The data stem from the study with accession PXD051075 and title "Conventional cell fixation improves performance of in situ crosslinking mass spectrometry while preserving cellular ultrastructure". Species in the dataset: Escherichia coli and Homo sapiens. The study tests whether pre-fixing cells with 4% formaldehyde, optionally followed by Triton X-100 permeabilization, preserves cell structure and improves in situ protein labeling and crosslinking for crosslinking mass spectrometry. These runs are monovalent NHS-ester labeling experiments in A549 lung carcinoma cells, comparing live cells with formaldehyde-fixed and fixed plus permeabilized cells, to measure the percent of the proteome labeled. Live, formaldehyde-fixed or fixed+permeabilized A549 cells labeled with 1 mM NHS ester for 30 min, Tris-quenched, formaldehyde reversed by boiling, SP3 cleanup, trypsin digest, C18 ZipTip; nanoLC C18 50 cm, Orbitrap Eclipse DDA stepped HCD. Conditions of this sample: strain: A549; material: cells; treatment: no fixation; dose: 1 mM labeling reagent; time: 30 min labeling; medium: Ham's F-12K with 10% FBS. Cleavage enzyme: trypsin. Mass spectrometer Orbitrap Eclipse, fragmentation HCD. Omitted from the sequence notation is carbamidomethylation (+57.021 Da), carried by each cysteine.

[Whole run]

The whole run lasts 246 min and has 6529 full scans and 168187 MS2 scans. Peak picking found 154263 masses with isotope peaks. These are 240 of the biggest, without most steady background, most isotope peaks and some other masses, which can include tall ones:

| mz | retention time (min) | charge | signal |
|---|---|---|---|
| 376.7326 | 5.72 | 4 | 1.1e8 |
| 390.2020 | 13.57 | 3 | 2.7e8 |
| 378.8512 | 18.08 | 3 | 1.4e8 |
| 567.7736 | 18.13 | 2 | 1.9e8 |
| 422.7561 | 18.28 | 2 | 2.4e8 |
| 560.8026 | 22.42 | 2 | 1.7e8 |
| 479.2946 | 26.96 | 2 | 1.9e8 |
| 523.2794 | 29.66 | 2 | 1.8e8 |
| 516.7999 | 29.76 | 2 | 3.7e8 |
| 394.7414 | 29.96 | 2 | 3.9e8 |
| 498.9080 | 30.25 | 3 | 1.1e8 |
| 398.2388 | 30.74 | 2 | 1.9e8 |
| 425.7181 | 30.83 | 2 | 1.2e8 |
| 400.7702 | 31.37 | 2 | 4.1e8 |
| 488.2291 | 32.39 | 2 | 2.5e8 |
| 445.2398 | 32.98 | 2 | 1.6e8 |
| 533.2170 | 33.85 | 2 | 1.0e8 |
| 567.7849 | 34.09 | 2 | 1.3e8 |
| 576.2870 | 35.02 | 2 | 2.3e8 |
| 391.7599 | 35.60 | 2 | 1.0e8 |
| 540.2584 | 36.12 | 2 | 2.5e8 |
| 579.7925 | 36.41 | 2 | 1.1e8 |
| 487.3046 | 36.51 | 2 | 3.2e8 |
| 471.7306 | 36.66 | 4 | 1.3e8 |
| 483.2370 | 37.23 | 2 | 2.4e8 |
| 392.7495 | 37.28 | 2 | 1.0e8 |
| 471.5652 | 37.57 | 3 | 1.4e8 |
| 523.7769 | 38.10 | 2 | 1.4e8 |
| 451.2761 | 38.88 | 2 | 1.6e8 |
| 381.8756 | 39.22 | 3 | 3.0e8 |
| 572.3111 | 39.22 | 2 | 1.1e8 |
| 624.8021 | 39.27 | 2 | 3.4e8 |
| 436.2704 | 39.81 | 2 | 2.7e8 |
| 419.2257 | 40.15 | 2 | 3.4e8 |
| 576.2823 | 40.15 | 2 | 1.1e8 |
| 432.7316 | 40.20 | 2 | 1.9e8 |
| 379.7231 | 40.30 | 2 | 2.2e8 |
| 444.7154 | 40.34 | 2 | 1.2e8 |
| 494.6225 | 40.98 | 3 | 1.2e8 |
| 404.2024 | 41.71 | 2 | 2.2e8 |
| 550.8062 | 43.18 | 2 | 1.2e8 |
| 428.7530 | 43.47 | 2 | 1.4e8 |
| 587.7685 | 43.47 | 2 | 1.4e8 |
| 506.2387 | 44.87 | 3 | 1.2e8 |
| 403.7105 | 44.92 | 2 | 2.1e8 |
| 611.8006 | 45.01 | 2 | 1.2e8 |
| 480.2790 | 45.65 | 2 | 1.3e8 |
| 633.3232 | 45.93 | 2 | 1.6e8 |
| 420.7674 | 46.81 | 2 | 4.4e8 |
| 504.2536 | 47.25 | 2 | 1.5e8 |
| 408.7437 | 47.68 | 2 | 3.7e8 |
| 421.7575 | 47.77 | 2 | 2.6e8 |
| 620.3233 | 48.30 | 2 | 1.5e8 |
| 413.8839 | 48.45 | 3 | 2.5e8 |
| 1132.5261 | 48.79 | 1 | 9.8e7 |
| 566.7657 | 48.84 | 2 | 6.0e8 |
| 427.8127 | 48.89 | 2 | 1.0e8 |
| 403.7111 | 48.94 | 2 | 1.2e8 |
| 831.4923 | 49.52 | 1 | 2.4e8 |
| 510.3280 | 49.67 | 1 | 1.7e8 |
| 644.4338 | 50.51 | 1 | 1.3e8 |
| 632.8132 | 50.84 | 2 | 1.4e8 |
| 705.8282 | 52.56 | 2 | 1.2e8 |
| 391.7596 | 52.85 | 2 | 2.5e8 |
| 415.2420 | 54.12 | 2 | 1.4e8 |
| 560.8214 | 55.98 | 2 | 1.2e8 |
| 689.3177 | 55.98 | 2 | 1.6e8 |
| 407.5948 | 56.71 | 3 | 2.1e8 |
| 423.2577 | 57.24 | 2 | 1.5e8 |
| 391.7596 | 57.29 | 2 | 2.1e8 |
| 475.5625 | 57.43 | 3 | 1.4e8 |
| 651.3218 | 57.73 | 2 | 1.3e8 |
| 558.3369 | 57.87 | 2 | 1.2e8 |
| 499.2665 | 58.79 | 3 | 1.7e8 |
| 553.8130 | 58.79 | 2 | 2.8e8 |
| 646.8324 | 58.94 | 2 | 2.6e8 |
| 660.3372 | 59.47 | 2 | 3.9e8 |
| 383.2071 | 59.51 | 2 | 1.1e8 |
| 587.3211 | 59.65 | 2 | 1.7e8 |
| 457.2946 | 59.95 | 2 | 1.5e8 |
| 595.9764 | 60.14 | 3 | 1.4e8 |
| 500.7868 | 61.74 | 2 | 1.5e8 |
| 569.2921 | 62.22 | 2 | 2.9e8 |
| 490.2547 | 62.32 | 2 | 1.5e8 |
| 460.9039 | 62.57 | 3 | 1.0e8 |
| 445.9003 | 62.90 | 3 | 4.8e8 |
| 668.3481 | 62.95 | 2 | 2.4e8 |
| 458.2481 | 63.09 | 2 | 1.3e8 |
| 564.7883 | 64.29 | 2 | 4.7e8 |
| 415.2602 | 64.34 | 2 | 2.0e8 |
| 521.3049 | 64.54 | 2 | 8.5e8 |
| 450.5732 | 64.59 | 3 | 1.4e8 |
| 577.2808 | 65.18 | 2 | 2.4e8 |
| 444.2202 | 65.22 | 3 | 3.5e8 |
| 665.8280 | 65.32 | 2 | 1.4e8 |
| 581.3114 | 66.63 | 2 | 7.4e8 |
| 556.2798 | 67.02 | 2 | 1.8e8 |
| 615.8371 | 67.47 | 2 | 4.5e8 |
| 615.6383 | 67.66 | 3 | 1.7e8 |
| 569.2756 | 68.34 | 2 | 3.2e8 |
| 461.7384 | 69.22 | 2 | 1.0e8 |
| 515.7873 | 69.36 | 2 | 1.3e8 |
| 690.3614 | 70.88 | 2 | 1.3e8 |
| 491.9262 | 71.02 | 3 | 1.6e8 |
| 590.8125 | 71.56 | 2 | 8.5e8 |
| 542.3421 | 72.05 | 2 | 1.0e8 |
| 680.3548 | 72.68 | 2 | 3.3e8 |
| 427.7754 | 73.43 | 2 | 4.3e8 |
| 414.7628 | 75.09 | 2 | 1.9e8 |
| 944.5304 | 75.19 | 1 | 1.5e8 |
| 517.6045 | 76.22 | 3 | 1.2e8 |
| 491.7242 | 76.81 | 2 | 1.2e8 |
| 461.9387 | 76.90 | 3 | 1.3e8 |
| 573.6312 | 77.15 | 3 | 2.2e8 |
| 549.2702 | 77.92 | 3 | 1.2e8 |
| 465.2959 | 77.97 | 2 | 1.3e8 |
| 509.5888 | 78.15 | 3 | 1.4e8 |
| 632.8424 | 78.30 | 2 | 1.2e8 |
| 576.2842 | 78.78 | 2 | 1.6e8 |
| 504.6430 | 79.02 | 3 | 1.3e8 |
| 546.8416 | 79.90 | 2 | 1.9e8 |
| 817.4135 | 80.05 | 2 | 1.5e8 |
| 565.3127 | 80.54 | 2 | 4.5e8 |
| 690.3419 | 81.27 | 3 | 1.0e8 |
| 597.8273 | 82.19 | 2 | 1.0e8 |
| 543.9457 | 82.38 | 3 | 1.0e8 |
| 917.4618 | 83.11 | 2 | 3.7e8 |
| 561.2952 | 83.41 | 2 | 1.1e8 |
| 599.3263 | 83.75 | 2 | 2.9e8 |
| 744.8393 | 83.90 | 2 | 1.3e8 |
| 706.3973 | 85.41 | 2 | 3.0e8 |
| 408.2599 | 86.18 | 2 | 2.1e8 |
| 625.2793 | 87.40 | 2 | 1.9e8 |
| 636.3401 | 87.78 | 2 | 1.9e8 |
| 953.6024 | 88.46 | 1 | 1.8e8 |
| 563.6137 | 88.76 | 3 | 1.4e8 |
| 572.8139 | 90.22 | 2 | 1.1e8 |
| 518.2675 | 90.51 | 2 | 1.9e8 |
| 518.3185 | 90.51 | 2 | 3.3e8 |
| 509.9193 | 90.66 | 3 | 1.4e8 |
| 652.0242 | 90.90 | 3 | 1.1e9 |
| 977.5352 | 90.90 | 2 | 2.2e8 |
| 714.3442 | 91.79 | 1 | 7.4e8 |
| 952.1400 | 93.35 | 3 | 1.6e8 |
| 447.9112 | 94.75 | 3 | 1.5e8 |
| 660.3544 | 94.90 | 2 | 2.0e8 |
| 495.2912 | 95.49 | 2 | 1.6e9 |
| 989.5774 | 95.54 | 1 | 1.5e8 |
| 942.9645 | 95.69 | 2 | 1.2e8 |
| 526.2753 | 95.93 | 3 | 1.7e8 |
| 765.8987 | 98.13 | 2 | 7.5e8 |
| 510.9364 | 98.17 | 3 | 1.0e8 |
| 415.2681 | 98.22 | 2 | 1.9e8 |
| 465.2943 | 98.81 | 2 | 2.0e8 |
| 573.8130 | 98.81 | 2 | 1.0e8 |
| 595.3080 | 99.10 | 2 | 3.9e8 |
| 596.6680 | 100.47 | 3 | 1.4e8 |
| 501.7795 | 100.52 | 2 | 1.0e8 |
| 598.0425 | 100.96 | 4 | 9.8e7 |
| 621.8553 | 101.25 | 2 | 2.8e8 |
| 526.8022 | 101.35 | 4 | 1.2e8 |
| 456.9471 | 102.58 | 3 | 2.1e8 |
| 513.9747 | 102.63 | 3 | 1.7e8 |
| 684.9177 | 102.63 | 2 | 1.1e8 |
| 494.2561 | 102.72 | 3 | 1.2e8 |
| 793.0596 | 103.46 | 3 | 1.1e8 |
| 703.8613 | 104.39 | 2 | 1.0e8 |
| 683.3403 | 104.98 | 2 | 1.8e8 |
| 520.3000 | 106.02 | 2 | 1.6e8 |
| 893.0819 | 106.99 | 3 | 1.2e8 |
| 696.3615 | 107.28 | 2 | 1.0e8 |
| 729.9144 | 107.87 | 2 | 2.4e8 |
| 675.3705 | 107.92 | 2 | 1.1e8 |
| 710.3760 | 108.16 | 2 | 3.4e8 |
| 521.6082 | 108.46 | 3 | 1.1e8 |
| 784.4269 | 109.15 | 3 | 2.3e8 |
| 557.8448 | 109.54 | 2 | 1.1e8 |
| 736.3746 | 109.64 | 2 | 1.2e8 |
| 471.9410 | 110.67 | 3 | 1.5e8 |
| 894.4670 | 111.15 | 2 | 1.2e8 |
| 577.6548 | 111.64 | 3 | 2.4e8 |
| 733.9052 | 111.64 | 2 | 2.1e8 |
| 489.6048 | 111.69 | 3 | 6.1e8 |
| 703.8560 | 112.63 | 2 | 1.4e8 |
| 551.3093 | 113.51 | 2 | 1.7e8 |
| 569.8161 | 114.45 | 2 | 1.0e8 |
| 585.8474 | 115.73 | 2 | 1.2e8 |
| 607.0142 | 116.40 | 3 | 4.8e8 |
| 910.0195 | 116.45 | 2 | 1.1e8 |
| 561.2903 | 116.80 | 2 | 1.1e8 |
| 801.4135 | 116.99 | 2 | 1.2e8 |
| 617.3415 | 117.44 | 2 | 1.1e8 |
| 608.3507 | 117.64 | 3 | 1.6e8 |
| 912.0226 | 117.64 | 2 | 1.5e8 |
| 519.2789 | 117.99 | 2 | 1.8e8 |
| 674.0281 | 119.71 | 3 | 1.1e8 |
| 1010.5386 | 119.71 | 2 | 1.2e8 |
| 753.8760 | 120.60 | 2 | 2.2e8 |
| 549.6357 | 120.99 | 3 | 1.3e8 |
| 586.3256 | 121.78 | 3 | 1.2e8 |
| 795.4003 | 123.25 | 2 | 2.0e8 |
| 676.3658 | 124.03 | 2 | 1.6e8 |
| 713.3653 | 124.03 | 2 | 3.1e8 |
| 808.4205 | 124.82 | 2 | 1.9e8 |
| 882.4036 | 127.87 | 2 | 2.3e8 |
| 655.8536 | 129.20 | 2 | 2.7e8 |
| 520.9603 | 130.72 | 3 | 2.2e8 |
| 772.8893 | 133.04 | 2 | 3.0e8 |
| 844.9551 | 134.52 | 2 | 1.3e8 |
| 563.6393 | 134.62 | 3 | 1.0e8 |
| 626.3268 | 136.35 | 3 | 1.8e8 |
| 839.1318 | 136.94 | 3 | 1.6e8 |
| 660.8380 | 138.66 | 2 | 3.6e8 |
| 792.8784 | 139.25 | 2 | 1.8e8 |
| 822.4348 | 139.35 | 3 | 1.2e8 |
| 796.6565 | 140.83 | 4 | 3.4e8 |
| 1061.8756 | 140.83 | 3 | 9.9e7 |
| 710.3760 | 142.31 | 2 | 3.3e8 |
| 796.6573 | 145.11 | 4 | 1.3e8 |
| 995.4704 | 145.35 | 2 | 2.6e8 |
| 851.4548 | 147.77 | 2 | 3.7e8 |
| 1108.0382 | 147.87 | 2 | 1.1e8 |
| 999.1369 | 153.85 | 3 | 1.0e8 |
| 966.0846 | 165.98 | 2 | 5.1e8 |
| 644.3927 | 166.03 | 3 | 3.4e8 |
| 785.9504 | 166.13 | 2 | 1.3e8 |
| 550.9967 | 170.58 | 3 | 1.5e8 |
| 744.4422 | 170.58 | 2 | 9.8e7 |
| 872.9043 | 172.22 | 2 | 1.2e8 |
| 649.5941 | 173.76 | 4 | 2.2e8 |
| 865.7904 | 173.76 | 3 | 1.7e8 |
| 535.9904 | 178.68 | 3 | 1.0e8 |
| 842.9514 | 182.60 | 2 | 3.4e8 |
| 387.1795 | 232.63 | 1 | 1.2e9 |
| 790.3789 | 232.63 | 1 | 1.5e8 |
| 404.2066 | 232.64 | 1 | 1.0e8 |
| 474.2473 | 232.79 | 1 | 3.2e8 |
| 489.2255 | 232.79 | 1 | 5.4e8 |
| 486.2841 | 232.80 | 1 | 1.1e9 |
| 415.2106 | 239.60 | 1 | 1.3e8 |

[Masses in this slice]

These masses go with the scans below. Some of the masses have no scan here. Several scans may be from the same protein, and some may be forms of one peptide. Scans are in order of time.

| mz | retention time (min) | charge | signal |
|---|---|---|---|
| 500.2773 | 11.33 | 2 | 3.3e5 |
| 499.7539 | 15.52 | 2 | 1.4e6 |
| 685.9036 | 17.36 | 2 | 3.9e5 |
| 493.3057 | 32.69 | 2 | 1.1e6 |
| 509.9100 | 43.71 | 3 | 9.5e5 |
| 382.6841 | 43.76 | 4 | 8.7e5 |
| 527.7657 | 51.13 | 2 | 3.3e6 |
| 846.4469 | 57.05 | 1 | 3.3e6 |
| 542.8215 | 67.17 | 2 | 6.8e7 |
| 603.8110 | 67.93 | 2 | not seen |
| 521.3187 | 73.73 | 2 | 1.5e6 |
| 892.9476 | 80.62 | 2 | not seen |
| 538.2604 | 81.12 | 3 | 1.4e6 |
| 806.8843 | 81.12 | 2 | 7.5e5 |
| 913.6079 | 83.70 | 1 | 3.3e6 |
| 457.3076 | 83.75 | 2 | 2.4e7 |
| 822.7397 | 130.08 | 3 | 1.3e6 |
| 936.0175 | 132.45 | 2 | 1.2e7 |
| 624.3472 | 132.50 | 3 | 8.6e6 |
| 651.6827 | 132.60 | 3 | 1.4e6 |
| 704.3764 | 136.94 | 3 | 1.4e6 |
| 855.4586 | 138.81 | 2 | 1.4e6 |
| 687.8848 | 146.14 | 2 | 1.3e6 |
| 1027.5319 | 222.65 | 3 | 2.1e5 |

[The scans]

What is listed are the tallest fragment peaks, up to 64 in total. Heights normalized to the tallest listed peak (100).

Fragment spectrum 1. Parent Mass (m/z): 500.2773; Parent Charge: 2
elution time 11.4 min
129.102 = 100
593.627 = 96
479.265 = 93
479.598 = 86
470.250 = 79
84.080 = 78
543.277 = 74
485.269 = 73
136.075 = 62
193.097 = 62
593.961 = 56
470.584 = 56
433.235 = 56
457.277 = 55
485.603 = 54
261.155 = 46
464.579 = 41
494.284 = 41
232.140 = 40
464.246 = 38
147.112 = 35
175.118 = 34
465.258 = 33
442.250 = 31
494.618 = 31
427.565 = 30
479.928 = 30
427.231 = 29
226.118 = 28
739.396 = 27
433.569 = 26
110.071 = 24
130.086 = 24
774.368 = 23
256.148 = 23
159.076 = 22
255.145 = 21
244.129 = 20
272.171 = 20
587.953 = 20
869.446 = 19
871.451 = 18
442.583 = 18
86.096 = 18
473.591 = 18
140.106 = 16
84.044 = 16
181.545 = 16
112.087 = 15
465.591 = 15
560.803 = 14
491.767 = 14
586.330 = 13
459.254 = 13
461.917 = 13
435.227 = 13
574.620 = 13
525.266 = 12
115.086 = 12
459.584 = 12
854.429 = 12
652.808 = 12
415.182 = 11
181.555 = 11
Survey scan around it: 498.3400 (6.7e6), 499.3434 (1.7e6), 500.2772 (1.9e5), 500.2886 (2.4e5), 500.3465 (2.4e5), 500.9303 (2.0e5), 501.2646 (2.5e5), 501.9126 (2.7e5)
Assigned peaks: y1 (147.112), y2 (261.155), y4 (457.277), y7 (871.451), b2 (244.129), b4 (543.277), b6 (739.396), y1-H2O (129.102), y1-NH3 (130.086), y7-NH3 (854.429), b2-H2O (226.118), b4-H2O (525.266), parent-NH3++ (491.767), Imm-K-NH3 (84.080)
Candidates, best first:
* KDK[Propionyl]DPVNK - high
From: Small ribosomal subunit protein eS25 (RPS25, P62851)

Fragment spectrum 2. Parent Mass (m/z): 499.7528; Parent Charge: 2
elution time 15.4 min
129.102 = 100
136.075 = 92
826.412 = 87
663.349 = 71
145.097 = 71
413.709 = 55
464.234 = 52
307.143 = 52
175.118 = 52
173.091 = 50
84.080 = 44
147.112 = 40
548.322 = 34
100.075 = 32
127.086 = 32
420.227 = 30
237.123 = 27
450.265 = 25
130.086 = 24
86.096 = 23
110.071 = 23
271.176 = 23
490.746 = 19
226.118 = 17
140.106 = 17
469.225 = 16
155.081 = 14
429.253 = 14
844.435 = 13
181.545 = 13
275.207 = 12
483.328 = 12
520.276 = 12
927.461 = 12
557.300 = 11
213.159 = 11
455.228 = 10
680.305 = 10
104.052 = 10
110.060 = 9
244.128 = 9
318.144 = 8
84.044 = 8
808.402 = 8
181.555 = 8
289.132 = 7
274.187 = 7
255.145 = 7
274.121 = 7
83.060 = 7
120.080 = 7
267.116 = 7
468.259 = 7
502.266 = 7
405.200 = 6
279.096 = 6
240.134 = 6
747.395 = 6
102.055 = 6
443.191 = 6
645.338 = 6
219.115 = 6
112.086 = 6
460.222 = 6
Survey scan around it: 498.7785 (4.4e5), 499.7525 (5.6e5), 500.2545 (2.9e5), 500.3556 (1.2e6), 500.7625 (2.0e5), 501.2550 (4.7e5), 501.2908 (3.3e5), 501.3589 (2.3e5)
Assigned peaks: y1 (147.112), y2 (307.143), y3 (420.227), y4 (548.322), y5 (663.349), y6 (826.412), y6++ (413.709), y7 (927.461), y7++ (464.234), b2 (173.091), y1-H2O (129.102), y1-NH3 (130.086), y2-H2O (289.132), y5-H2O (645.338), y6-H2O (808.402), y6-NH3++ (405.200), y7-H2O++ (455.228), b2-H2O (155.081), b3-H2O (318.144), a2 (145.097), parent-H2O++ (490.746), int. DK (244.128), int. LC (274.121), int. YD (279.096), int. YDKL (520.276), Imm-K-NH3 (84.080), Imm-L/I (86.096), Imm-Y (136.075)
Candidates, best first:
* ATYDKLCK - very high
From: Small ribosomal subunit protein eS25 (RPS25, P62851)

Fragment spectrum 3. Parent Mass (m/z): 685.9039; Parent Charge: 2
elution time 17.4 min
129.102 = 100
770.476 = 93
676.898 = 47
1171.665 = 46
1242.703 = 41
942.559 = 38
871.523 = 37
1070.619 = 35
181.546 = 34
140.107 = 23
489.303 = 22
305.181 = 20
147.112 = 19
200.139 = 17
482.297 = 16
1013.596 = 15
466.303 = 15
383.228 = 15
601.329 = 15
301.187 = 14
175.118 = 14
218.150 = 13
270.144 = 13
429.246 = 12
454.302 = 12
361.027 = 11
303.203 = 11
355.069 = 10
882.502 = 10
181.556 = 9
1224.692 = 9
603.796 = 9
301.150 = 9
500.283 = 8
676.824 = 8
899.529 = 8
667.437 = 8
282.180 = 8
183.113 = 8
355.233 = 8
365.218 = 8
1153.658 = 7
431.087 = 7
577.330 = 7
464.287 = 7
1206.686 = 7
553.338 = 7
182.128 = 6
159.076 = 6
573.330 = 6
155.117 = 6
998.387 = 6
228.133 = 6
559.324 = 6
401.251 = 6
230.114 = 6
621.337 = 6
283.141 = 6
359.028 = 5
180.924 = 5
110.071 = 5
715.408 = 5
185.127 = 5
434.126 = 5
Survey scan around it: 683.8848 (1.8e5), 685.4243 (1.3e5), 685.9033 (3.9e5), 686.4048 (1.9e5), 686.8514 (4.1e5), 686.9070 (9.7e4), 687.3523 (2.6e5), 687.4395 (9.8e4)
Assigned peaks: y1 (147.112), y2 (218.150), y6 (715.408), y9 (1070.619), y11 (1242.703), b3 (301.187), b10 (1153.658), b10++ (577.330), b11 (1224.692), y1-H2O (129.102), y2-H2O (200.139), b11-H2O (1206.686), parent-H2O++ (676.898)
Candidates, best first:
* KTAEIIAK[Propionyl]QNAK - very low
* KATEIIAK[Propionyl]QNAK - very low
The peaks leave doubt about the order of one residue pair.
From: Uncharacterized protein (Z0502, A0A5Q2ESM1, Escherichia coli), if the peptide is right

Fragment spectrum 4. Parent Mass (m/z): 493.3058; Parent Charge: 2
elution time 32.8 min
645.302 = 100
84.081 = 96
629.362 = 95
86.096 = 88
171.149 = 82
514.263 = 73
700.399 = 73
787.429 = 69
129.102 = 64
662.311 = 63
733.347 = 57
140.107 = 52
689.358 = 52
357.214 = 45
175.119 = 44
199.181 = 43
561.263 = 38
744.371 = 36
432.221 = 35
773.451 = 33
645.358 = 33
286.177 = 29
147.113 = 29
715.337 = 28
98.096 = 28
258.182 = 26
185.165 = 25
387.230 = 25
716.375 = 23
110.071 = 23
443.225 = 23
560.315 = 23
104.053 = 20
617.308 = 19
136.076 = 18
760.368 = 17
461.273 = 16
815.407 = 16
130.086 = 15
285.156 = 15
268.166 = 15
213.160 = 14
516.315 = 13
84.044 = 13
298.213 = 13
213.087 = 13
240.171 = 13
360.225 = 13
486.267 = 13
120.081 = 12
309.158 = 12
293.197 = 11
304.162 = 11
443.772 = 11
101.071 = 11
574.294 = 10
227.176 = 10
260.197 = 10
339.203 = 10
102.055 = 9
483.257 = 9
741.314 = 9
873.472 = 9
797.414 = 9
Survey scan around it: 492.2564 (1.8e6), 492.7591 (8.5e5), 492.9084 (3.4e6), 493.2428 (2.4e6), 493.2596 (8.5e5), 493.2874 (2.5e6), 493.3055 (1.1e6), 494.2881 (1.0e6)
Assigned peaks: y1 (175.119), y2 (304.162), y4 (516.315), y5 (645.358), y6 (773.451), y6++ (387.230), y7++ (443.772), b2 (213.160), a2 (185.165), Imm-E-H2O (84.044), Imm-K-NH3 (84.081), Imm-L/I (86.096), Imm-E (102.055)
Candidates, best first:
* VLKEIVER - very high
From: Caprin-1 (CAPRIN1, Q14444)

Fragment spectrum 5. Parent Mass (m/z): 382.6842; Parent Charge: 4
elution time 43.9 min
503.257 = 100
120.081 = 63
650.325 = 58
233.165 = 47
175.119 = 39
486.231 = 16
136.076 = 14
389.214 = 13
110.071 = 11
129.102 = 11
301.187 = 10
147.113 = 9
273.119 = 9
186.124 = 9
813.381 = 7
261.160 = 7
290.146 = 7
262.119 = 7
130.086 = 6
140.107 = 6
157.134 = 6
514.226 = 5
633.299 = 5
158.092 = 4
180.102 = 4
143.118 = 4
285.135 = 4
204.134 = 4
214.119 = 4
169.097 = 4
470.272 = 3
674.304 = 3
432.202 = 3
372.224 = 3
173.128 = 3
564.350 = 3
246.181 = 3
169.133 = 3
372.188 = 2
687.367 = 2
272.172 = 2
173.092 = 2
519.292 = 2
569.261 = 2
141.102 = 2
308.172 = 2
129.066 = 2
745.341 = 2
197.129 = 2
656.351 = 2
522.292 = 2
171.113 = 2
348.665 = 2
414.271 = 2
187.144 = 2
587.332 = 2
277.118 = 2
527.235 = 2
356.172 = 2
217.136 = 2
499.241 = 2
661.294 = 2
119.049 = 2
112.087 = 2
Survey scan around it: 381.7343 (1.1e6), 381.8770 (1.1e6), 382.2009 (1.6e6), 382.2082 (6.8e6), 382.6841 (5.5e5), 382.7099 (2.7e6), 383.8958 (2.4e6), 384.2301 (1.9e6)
Assigned peaks: y1 (175.119), y2 (272.172), y3 (432.202), y4 (569.261), y4++ (285.135), y6 (813.381), y1-NH3 (158.092), Imm-H (110.071), Imm-R-NH3 (112.087), Imm-F (120.081), Imm-Y (136.076)
Candidates, best first:
* YATLEHPFHCPR - high
From: Frizzled-2 (FZD2, Q14332)

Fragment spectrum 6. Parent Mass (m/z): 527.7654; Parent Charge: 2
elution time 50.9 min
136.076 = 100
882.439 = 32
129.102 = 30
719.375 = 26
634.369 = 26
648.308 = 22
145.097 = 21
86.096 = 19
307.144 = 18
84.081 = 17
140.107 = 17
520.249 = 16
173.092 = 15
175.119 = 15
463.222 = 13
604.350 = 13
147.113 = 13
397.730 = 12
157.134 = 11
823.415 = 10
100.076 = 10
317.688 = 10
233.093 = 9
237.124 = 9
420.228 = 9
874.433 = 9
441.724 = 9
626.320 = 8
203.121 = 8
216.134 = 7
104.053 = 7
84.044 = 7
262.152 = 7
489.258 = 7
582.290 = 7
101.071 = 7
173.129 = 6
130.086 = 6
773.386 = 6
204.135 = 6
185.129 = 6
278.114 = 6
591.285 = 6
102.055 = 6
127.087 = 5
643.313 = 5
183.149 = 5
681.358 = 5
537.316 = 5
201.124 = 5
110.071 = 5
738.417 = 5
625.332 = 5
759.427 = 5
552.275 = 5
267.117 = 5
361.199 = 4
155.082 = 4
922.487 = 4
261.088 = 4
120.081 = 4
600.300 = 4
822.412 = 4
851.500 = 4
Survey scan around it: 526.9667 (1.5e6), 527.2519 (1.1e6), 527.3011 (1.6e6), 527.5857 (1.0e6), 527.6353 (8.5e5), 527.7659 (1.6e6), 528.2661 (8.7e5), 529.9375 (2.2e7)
Against scan 2, this peptide measures about 56.03 Da heavier. Recurring here: scan 2's b2, y1, y2 and y3. Shifted by that mass, divided by the ion's charge: that scan's y4 to 604.350, y5 to 719.375, y6 to 882.439, y6++ to 441.724.
Assigned peaks: y1 (147.113), y2 (307.144), y3 (420.228), y4 (604.350), y5 (719.375), y6 (882.439), y6++ (441.724), b2 (173.092), y1-H2O (129.102), y1-NH3 (130.086), b2-H2O (155.082), a2 (145.097), int. YDK[Propionyl] (463.222), Imm-K-NH3 (84.081), Imm-L/I (86.096), Imm-Y (136.076)
Candidates, best first:
* ATYDK[Propionyl]LCK - high
From: Small ribosomal subunit protein eS25 (RPS25, P62851)

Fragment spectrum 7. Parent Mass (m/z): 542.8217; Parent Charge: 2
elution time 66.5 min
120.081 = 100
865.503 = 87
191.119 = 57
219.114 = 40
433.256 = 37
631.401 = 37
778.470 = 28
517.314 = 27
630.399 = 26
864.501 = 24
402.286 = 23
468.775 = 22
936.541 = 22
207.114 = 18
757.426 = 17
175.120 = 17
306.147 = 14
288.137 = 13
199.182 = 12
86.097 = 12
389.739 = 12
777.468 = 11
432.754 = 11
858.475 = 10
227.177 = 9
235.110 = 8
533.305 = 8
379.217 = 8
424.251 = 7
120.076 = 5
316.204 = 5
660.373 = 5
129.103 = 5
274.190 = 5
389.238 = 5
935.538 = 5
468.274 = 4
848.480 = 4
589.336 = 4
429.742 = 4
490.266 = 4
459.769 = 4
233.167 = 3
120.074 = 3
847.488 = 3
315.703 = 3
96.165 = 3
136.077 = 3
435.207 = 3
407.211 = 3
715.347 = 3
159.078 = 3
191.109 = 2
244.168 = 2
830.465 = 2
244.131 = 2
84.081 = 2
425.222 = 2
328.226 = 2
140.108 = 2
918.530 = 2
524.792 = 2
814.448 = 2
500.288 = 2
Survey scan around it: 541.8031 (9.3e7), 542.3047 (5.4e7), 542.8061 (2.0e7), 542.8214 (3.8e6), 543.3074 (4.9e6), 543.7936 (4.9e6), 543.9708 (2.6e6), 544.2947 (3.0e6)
Assigned peaks: y1 (175.120), y4 (490.266), y5 (589.336), y6 (660.373), y7 (757.426), y7++ (379.217), y8 (858.475), y8++ (429.742), b2 (227.177), b3 (328.226), a2 (199.182), Imm-L/I (86.097)
Candidates, best first:
* LITPAVVSER - high
From: Small ribosomal subunit protein eS25 (RPS25, P62851)
Likely co-fragmented peptide: FASFIDKVR [z=2] - b2 (219.114), y2 (274.190), b3 (306.147), y3 (402.286), y4 (517.314), y5 (630.399), y6 (777.468), y7 (864.501), y8 (935.538)

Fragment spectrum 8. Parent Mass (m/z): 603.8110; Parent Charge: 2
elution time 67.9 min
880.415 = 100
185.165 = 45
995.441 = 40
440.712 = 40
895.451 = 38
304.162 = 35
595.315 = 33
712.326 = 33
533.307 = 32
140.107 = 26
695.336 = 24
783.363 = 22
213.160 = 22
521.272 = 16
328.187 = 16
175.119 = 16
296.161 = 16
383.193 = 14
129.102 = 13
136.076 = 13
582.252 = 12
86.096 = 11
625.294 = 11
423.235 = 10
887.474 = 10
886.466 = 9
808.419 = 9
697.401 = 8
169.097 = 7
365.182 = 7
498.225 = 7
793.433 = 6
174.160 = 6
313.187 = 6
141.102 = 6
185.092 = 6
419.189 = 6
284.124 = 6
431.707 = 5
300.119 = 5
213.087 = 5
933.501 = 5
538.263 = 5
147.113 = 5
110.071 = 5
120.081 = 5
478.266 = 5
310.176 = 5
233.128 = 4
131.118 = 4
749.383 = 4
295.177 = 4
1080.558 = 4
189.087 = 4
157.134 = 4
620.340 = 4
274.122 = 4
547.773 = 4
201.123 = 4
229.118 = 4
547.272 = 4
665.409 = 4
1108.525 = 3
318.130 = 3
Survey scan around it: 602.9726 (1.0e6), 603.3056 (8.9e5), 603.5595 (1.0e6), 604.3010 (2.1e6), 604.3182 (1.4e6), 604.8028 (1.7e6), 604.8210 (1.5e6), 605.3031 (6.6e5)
Assigned peaks: y1 (147.113), y2 (310.176), y4 (521.272), y5 (620.340), y6 (749.383), y7 (933.501), y8++ (547.272), b2 (274.122), y1-H2O (129.102), y8-H2O++ (538.263), b7-NH3 (880.415), b7-NH3++ (440.712), Imm-L/I (86.096), Imm-Y (136.076), y8++ isotope (547.773)
Candidates, best first:
* LCK[Propionyl]EVPNYK - high
From: Small ribosomal subunit protein eS25 (RPS25, P62851)

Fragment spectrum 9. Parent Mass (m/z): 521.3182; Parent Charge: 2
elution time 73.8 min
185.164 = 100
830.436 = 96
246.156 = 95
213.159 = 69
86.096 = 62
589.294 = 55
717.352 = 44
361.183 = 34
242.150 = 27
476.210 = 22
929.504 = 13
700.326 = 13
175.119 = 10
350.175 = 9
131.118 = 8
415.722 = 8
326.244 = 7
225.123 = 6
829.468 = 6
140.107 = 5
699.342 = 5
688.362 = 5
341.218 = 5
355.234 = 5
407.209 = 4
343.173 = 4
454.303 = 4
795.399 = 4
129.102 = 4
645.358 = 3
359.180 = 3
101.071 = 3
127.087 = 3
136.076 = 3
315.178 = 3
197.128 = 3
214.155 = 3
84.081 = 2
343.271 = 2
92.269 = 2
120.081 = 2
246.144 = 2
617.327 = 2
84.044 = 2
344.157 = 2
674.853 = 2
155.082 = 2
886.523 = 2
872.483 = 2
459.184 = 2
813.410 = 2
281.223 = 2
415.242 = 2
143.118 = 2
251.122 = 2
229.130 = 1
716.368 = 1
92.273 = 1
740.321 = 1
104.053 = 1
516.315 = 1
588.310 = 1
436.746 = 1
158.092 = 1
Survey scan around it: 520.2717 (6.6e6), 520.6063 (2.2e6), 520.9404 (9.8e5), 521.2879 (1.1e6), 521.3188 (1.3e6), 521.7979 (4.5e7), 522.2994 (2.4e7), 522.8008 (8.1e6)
Assigned peaks: y1 (175.119), y4 (516.315), y5 (645.358), y6++ (415.242), b2 (213.159), y1-NH3 (158.092), a2 (185.164), Imm-E-H2O (84.044), Imm-L/I (86.096)
Candidates, best first:
* VLK[Propionyl]EIVER - very low
From: Caprin-1 (CAPRIN1, Q14444), if the peptide is right

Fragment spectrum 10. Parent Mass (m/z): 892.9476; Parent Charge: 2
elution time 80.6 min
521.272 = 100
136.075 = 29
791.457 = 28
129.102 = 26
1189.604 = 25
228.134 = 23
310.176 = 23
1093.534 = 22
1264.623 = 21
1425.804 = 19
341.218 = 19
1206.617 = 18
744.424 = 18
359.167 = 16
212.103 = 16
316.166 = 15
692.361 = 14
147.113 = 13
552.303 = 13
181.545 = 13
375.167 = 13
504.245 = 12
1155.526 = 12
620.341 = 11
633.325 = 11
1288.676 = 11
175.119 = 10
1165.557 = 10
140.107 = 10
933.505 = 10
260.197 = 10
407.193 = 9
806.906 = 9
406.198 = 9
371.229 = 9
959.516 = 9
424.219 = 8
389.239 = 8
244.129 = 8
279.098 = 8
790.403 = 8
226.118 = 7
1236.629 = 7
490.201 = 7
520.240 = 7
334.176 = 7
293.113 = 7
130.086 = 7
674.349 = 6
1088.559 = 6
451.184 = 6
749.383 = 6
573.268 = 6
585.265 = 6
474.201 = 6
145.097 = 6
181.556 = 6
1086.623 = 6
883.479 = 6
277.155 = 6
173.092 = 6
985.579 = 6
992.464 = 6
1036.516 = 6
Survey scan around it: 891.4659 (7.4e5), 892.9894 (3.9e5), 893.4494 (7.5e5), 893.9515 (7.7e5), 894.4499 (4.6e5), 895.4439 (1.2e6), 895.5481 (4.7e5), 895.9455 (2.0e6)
Relative to scan 8, this peptide measures about 578.27 Da heavier. Shared peaks include scan 8's y1, y2, y4, y5, y6 and y7.
Assigned peaks: y1 (147.113), y2 (310.176), y3 (424.219), y4 (521.272), y5 (620.341), y6 (749.383), y7 (933.505), y8 (1093.534), y9 (1206.617), y12++ (806.906), b2 (173.092), b4 (451.184), b6 (692.361), b8 (1036.516), b9 (1165.557), b10 (1264.623), y1-H2O (129.102), y1-NH3 (130.086), y3-NH3 (407.193), y4-NH3 (504.245), b6-H2O (674.349), a2 (145.097), a10 (1236.629), int. PN (212.103), int. DK (244.129), int. YD (279.098), int. PNY (375.167), int. CK[Propionyl]E (474.201), int. CK[Propionyl]EV (573.268), Imm-Y (136.075)
Candidates, best first:
* ATYDKLCK[Propionyl]EVPNYK - high
From: Small ribosomal subunit protein eS25 (RPS25, P62851)

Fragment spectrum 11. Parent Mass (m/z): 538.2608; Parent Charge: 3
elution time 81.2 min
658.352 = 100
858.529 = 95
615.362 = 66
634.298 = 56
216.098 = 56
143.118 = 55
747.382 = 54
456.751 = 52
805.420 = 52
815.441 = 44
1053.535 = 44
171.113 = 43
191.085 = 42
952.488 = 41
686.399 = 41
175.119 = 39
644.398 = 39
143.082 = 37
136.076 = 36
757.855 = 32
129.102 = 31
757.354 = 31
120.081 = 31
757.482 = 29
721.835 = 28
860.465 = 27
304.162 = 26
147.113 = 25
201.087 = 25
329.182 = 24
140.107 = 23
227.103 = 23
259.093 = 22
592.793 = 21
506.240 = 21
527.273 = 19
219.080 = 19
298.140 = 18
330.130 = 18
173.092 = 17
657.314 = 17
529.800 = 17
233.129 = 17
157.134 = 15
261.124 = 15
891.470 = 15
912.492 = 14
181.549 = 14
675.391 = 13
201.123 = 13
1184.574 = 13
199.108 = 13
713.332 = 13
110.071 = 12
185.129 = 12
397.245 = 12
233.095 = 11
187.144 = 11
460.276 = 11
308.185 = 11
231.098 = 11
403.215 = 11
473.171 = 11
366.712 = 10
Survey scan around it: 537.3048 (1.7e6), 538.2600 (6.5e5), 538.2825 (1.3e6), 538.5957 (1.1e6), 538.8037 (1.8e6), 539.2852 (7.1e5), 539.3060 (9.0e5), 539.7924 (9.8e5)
Assigned peaks: y1 (175.119), y2 (304.162), y5 (658.352), y6 (805.420), y6++ (403.215), y7 (952.488), y8 (1053.535), y8++ (527.273), y9 (1184.574), y9++ (592.793), y10++ (657.314), y11++ (721.835), y12++ (757.354), b2 (171.113), a2 (143.118), int. AEE (330.130), Imm-F (120.081), y12++ isotope (757.855)
Candidates, best first:
* VAEEMTFFPKEER - very high
From: Torsin-1A (TOR1A, O14656)
Likely co-fragmented peptide: YPEAPPFVR [z=2] - b2 (261.124), y5 (615.362), y6 (686.399), y7 (815.441), y8 (912.492)

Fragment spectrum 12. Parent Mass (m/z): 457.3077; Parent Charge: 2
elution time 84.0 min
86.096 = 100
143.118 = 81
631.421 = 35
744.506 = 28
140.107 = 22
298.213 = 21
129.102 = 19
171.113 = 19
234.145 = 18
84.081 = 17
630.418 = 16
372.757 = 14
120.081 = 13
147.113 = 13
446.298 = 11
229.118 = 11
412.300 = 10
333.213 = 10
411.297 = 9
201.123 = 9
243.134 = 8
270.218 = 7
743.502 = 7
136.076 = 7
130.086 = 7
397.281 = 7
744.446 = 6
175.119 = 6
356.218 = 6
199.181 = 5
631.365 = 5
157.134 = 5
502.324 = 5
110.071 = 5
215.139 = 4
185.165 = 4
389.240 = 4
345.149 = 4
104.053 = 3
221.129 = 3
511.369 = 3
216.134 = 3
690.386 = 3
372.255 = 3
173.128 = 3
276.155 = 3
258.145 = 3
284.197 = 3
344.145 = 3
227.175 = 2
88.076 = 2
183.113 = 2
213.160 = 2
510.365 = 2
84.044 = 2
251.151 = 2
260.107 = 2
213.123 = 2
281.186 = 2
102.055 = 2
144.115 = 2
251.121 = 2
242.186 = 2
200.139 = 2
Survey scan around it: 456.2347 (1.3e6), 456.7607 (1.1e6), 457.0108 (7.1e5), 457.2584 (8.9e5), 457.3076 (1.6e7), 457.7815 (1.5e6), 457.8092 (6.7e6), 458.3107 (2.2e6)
Assigned peaks: y1 (147.113), y2 (234.145), y3 (333.213), y4 (446.298), y5 (630.418), y6 (743.502), y6++ (372.255), b2 (171.113), b3 (284.197), y1-H2O (129.102), y1-NH3 (130.086), y2-H2O (216.134), y4-NH3++ (215.139), a2 (143.118), int. LV-CO (185.165), int. LI-CO (199.181), int. LV (213.160), int. LI (227.175), int. IK[Propionyl]-CO (270.218), int. IK[Propionyl] (298.213), int. K[Propionyl]LV (397.281), int. LIK[Propionyl] (411.297), int. IK[Propionyl]LV (510.365), Imm-K-NH3 (84.081), Imm-L/I (86.096)
Candidates, best first:
* GLIK[Propionyl]LVSK - high
From: Small ribosomal subunit protein eS25 (RPS25, P62851)

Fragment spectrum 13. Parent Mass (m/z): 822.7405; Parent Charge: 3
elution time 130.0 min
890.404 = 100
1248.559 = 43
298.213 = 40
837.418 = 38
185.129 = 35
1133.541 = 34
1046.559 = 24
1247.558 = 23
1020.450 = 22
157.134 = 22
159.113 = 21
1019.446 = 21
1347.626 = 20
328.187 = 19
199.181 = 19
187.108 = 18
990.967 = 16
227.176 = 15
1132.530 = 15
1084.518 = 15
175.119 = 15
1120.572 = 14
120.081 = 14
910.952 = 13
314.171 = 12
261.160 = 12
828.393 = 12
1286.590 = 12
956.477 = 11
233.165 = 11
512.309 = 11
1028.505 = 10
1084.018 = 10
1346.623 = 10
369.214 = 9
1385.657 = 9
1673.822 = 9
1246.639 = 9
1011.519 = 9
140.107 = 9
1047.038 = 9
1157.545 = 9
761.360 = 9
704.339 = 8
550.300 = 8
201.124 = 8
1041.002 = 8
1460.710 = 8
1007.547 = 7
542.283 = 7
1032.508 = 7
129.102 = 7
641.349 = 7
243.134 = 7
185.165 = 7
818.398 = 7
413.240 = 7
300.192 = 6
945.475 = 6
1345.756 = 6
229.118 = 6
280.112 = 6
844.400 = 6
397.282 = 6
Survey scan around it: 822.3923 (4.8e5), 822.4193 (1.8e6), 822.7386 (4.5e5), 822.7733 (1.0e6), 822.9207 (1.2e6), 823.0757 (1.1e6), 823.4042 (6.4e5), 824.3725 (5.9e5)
Assigned peaks: y8 (945.475), y9 (1032.508), y11 (1246.639), y15 (1673.822), y15++ (837.418), y16++ (910.952), y17++ (990.967), y19++ (1084.018), b2 (187.108), b3 (300.192), y1-H2O (129.102), b4-H2O (369.214), a2 (159.113), Imm-F (120.081), y19++ isotope (1084.518)
Candidates, best first:
* SVLSVCFPGCLLTSGEAEQQRK - high
From: Guanine nucleotide-binding protein subunit alpha-13 (GNA13, Q14344)
Likely co-fragmented peptide: IFVEESIYDEFVR [z=2] - y1 (175.119), b2 (261.160), y4 (550.300), y6 (828.393), y8 (1028.505), y9 (1157.545), y10 (1286.590), y11 (1385.657)

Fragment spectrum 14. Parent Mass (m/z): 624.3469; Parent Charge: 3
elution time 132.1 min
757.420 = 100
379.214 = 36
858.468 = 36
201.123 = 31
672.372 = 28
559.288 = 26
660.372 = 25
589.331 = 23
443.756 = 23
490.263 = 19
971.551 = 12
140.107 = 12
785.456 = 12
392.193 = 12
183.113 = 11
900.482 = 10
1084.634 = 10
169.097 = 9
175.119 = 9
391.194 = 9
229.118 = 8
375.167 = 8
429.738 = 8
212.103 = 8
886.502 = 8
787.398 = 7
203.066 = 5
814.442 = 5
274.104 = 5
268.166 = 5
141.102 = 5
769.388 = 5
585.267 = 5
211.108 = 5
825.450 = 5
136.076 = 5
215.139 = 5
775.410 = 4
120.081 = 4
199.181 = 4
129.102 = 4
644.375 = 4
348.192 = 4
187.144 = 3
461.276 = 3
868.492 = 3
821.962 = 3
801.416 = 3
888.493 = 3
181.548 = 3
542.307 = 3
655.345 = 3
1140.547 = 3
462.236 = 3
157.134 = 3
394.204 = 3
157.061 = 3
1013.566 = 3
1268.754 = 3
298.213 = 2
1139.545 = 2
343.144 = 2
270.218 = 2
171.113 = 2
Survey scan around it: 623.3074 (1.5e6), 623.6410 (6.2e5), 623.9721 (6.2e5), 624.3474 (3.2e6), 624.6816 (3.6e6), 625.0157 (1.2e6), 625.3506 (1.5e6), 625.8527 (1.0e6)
Relative to scan 7, the neutral mass is about 786.39 Da heavier. Shared peaks include that scan's y1, y4, y5, y6, y7, y7++, y8 and y8++. Shifted by that mass: scan 7's b2 to 1013.566 (b8 here).
Assigned peaks: y1 (175.119), y3 (391.194), y4 (490.263), y5 (589.331), y6 (660.372), y7 (757.420), y7++ (379.214), y8 (858.468), y8++ (429.738), y9 (971.551), y10 (1084.634), y11 (1268.754), y14++ (821.962), b2 (229.118), b6 (787.398), b6++ (394.204), b7 (900.482), b8 (1013.566), b2-H2O (211.108), b5-H2O (585.267), b6-H2O (769.388), a2 (201.123), int. PA-CO (141.102), int. PA (169.097), int. AV (171.113), int. IT-CO (187.144), int. PN (212.103), int. IT (215.139), int. PAV (268.166), int. K[Propionyl]L-CO (270.218), int. K[Propionyl]L (298.213), int. YK[Propionyl] (348.192), int. PNY (375.167), int. YK[Propionyl]L (461.276), int. NYK[Propionyl] (462.236), int. PNYK[Propionyl] (559.288), int. PNYK[Propionyl]L (672.372), int. PNYK[Propionyl]LI (785.456), Imm-Y (136.076)
Candidates, best first:
* EVPNYK[Propionyl]LITPAVVSER - high
From: Small ribosomal subunit protein eS25 (RPS25, P62851)

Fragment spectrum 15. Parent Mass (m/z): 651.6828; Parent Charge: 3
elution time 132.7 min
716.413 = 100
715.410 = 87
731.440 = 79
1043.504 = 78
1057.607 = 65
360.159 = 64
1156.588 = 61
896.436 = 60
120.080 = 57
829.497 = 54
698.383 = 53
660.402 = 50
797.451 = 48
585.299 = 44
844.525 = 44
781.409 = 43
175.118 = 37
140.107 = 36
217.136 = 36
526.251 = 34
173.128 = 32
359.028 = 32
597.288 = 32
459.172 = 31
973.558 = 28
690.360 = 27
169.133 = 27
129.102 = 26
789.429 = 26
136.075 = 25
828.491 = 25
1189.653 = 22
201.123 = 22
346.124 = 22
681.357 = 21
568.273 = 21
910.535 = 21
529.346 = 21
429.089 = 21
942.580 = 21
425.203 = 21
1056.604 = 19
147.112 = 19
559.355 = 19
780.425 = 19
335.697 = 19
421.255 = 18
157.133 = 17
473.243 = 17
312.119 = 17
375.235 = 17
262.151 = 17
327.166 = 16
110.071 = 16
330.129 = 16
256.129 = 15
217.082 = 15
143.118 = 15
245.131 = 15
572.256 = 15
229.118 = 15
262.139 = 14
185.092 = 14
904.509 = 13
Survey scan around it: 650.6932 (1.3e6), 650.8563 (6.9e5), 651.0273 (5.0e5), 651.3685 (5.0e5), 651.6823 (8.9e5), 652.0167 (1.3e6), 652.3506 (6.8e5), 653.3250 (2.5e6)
Assigned peaks: y1 (147.112), y2 (262.139), y3 (425.203), y4 (526.251), y5 (597.288), y6 (781.409), y7 (896.436), y8 (1043.504), y9 (1156.588), b5 (585.299), b6 (698.383), b7 (797.451), b8 (910.535), b9 (1057.607), y1-H2O (129.102), b5-NH3 (568.273), b6-NH3 (681.357), b7-NH3 (780.425), Imm-F (120.080), Imm-Y (136.075)
Candidates, best first:
* DKLNNLVLFDK[Propionyl]ATYDK - high
From: Small ribosomal subunit protein eS25 (RPS25, P62851)

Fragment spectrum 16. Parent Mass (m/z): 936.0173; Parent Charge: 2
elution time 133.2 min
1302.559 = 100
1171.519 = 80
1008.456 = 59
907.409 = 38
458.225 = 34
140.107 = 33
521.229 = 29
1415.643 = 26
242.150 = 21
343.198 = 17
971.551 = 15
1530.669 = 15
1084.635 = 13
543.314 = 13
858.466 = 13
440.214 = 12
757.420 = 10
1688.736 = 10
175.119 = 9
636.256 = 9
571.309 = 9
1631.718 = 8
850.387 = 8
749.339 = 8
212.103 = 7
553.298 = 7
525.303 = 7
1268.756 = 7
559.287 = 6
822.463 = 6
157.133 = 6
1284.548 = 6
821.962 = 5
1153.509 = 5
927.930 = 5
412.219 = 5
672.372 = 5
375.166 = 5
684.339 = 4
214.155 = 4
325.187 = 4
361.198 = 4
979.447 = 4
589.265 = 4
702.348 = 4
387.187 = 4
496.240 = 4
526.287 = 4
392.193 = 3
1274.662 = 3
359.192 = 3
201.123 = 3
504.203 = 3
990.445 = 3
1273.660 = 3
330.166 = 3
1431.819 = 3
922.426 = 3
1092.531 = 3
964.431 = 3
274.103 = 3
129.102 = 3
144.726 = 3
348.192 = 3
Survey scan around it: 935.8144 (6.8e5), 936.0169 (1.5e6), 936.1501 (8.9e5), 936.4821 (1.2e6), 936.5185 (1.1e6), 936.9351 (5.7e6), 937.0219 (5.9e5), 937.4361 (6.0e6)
Assigned peaks: y1 (175.119), y7 (757.420), y8 (858.466), y9 (971.551), y10 (1084.635), y11 (1268.756), y12 (1431.819), y14++ (821.962), b4 (440.214), a2 (201.123), a4 (412.219), y14++ isotope (822.463)
Candidates, best first:
* EVPNYK[Propionyl]LITPAVVSER - low
From: Small ribosomal subunit protein eS25 (RPS25, P62851), if the peptide is right

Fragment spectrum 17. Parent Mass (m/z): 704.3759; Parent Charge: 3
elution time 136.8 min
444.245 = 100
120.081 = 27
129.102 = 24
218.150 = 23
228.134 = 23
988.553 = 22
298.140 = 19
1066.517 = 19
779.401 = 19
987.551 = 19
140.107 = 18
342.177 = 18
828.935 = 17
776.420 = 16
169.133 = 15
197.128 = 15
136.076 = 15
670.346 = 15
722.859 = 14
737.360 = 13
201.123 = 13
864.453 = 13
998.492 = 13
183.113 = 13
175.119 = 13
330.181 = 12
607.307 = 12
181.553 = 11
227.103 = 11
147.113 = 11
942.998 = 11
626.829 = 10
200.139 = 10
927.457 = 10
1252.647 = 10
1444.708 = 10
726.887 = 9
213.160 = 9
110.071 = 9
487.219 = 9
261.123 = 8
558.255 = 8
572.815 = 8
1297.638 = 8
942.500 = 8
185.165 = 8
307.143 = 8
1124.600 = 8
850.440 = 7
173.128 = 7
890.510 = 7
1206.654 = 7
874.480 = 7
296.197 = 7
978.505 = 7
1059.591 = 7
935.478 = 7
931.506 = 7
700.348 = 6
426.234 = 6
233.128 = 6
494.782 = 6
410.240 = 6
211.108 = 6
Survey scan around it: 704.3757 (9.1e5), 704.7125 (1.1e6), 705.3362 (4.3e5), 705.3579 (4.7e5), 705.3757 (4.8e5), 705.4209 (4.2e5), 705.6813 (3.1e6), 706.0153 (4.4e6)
Compared with scan 2, the neutral mass is about 1112.61 Da heavier. Shared peaks include that scan's y1, y2 and y7.
Assigned peaks: y1 (147.113), y2 (307.143), y7 (927.457), y8 (998.492), y10 (1297.638), y11 (1444.708), y11++ (722.859), y12++ (779.401), y13++ (828.935), y15++ (942.500), b2 (228.134), b3 (342.177), y1-H2O (129.102), b2-NH3 (211.108), a2 (200.139), Imm-F (120.081), Imm-Y (136.076), y15++ isotope (942.998)
Candidates, best first:
* LNNLVLFDK[Propionyl]ATYDKLCK - high
From: Small ribosomal subunit protein eS25 (RPS25, P62851)

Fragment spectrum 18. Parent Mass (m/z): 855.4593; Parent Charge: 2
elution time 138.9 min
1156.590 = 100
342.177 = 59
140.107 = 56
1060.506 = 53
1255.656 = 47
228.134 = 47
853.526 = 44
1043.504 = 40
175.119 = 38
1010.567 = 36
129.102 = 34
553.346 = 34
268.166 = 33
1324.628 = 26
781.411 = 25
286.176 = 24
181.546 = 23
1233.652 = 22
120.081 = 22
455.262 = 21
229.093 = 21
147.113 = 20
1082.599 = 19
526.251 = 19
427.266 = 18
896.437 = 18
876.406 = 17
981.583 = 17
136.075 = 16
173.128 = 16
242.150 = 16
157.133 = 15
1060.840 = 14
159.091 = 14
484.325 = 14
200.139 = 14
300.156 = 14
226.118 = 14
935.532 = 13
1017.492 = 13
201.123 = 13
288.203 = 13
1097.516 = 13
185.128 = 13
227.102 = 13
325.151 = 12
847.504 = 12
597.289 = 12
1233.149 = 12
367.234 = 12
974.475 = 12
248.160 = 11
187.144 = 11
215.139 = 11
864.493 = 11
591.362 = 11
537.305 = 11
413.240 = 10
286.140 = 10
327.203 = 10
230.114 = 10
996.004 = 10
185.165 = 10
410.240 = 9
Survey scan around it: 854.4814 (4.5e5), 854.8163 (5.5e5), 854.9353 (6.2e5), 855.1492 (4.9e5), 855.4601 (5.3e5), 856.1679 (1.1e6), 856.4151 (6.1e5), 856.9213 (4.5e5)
Compared with scan 15, the neutral mass is about 243.12 Da lighter. Shared peaks include scan 15's y1, y4, y5, y6, y7, y8 and y9. Shifted by that mass: that scan's b5 to 342.177 (b3 here), b6 to 455.262 (b4 here).
Assigned peaks: y1 (147.113), y4 (526.251), y5 (597.289), y6 (781.411), y7 (896.437), y8 (1043.504), y9 (1156.590), y10 (1255.656), b2 (228.134), b3 (342.177), b4 (455.262), y1-H2O (129.102), b3-NH3 (325.151), b5-NH3 (537.305), a2 (200.139), a4 (427.266), int. NLV (327.203), Imm-F (120.081), Imm-Y (136.075)
Candidates, best first:
* LNNLVLFDK[Propionyl]ATYDK - high
From: Small ribosomal subunit protein eS25 (RPS25, P62851)

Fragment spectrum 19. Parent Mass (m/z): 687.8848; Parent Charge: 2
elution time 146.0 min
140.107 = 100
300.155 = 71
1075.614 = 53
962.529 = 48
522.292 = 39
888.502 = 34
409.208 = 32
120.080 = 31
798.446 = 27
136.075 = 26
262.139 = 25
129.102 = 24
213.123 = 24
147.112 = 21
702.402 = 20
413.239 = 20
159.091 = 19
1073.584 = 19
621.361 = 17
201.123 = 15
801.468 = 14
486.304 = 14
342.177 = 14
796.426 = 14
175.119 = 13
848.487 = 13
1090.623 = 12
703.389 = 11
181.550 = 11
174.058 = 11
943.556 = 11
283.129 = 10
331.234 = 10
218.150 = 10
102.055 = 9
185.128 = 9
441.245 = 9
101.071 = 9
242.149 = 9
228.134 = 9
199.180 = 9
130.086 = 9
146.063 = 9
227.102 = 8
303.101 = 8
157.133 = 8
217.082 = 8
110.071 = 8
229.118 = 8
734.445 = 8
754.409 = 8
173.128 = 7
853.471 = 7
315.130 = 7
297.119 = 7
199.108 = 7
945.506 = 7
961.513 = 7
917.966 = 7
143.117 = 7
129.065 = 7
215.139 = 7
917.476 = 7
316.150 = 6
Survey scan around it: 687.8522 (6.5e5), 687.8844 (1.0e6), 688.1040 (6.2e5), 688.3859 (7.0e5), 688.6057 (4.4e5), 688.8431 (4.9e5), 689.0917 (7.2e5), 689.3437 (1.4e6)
Assigned peaks: y1 (147.112), y2 (262.139), y3 (409.208), y4 (522.292), y5 (621.361), y6 (734.445), y7 (848.487), y8 (962.529), y9 (1075.614), b2 (300.155), b3 (413.239), b6 (754.409), b7 (853.471), y1-H2O (129.102), y1-NH3 (130.086), y8-NH3 (945.506), b2-NH3 (283.129), int. LNN (342.177), int. NNLV (441.245), Imm-F (120.080)
Candidates, best first:
* DK[Propionyl]LNNLVLFDK - high
From: Small ribosomal subunit protein eS25 (RPS25, P62851)

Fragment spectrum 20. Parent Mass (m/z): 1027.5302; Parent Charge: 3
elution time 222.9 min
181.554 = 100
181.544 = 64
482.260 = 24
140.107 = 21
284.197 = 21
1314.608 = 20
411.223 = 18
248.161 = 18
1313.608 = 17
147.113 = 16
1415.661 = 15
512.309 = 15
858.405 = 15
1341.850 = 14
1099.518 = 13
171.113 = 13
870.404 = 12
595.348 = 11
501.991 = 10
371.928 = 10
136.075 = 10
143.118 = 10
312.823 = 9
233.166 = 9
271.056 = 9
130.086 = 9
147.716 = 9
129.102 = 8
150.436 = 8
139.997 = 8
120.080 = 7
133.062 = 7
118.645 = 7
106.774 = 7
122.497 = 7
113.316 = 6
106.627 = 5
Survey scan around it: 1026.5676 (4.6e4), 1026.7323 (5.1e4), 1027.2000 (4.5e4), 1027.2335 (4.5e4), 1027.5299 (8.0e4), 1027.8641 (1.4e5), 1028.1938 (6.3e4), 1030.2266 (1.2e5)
Assigned peaks: y1 (147.113), y2 (248.161), y3 (411.223), y4 (482.260), y5 (595.348), y7 (870.404), y11 (1313.608), b2 (171.113), b3 (284.197), b5 (512.309), y1-H2O (129.102), y1-NH3 (130.086), y20-NH3++ (1099.518), a2 (143.118), Imm-Y (136.075), y11 isotope (1314.608)
Candidates, best first:
* AVILDLLQEALTESGLTSQDIDCIAYTK - high
From: tRNA N6-adenosine threonylcarbamoyltransferase (OSGEP, Q9NPF4)

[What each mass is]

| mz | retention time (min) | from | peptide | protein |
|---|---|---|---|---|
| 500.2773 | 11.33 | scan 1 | KDK[Propionyl]DPVNK | RPS25 |
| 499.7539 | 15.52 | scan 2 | ATYDKLCK | RPS25 |
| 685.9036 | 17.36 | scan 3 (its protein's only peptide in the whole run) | KTAEIIAK[Propionyl]QNAK (only a guess) | Uncharacterized protein (A0A5Q2ESM1), if the peptide is right (rests on one peptide) |
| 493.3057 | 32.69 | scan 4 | VLKEIVER | CAPRIN1 |
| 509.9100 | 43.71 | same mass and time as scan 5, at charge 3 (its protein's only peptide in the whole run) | YATLEHPFHCPR | FZD2 (rests on one peptide) |
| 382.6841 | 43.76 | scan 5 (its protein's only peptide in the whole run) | YATLEHPFHCPR | FZD2 (rests on one peptide) |
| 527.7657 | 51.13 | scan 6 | ATYDK[Propionyl]LCK | RPS25 |
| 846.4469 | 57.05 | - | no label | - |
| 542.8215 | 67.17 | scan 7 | LITPAVVSER | RPS25 |
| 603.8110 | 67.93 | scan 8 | LCK[Propionyl]EVPNYK | RPS25 |
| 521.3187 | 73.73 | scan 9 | VLK[Propionyl]EIVER (only a guess) | CAPRIN1, if the peptide is right |
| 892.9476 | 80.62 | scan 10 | ATYDKLCK[Propionyl]EVPNYK | RPS25 |
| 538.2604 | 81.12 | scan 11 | VAEEMTFFPKEER | TOR1A |
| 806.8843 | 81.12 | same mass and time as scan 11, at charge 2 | VAEEMTFFPKEER | TOR1A |
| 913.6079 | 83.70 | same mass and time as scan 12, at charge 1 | GLIK[Propionyl]LVSK | RPS25 |
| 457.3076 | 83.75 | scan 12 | GLIK[Propionyl]LVSK | RPS25 |
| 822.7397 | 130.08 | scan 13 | SVLSVCFPGCLLTSGEAEQQRK | GNA13 |
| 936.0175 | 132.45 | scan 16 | EVPNYK[Propionyl]LITPAVVSER (only a guess) | RPS25, if the peptide is right |
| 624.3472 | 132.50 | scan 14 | EVPNYK[Propionyl]LITPAVVSER | RPS25 |
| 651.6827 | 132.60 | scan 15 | DKLNNLVLFDK[Propionyl]ATYDK | RPS25 |
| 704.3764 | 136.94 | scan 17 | LNNLVLFDK[Propionyl]ATYDKLCK | RPS25 |
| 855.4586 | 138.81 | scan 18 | LNNLVLFDK[Propionyl]ATYDK | RPS25 |
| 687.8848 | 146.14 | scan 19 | DK[Propionyl]LNNLVLFDK | RPS25 |
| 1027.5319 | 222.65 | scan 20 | AVILDLLQEALTESGLTSQDIDCIAYTK | OSGEP |

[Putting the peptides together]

- Scans 1, 2, 6, 7, 8, 10, 12, 14, 15, 17, 18 and 19: 11 peptides of Small ribosomal subunit protein eS25 (RPS25, P62851). These scans cover residues 18-25, 42-76 and 95-102 of its 125 residues. Scan 16 may belong here too.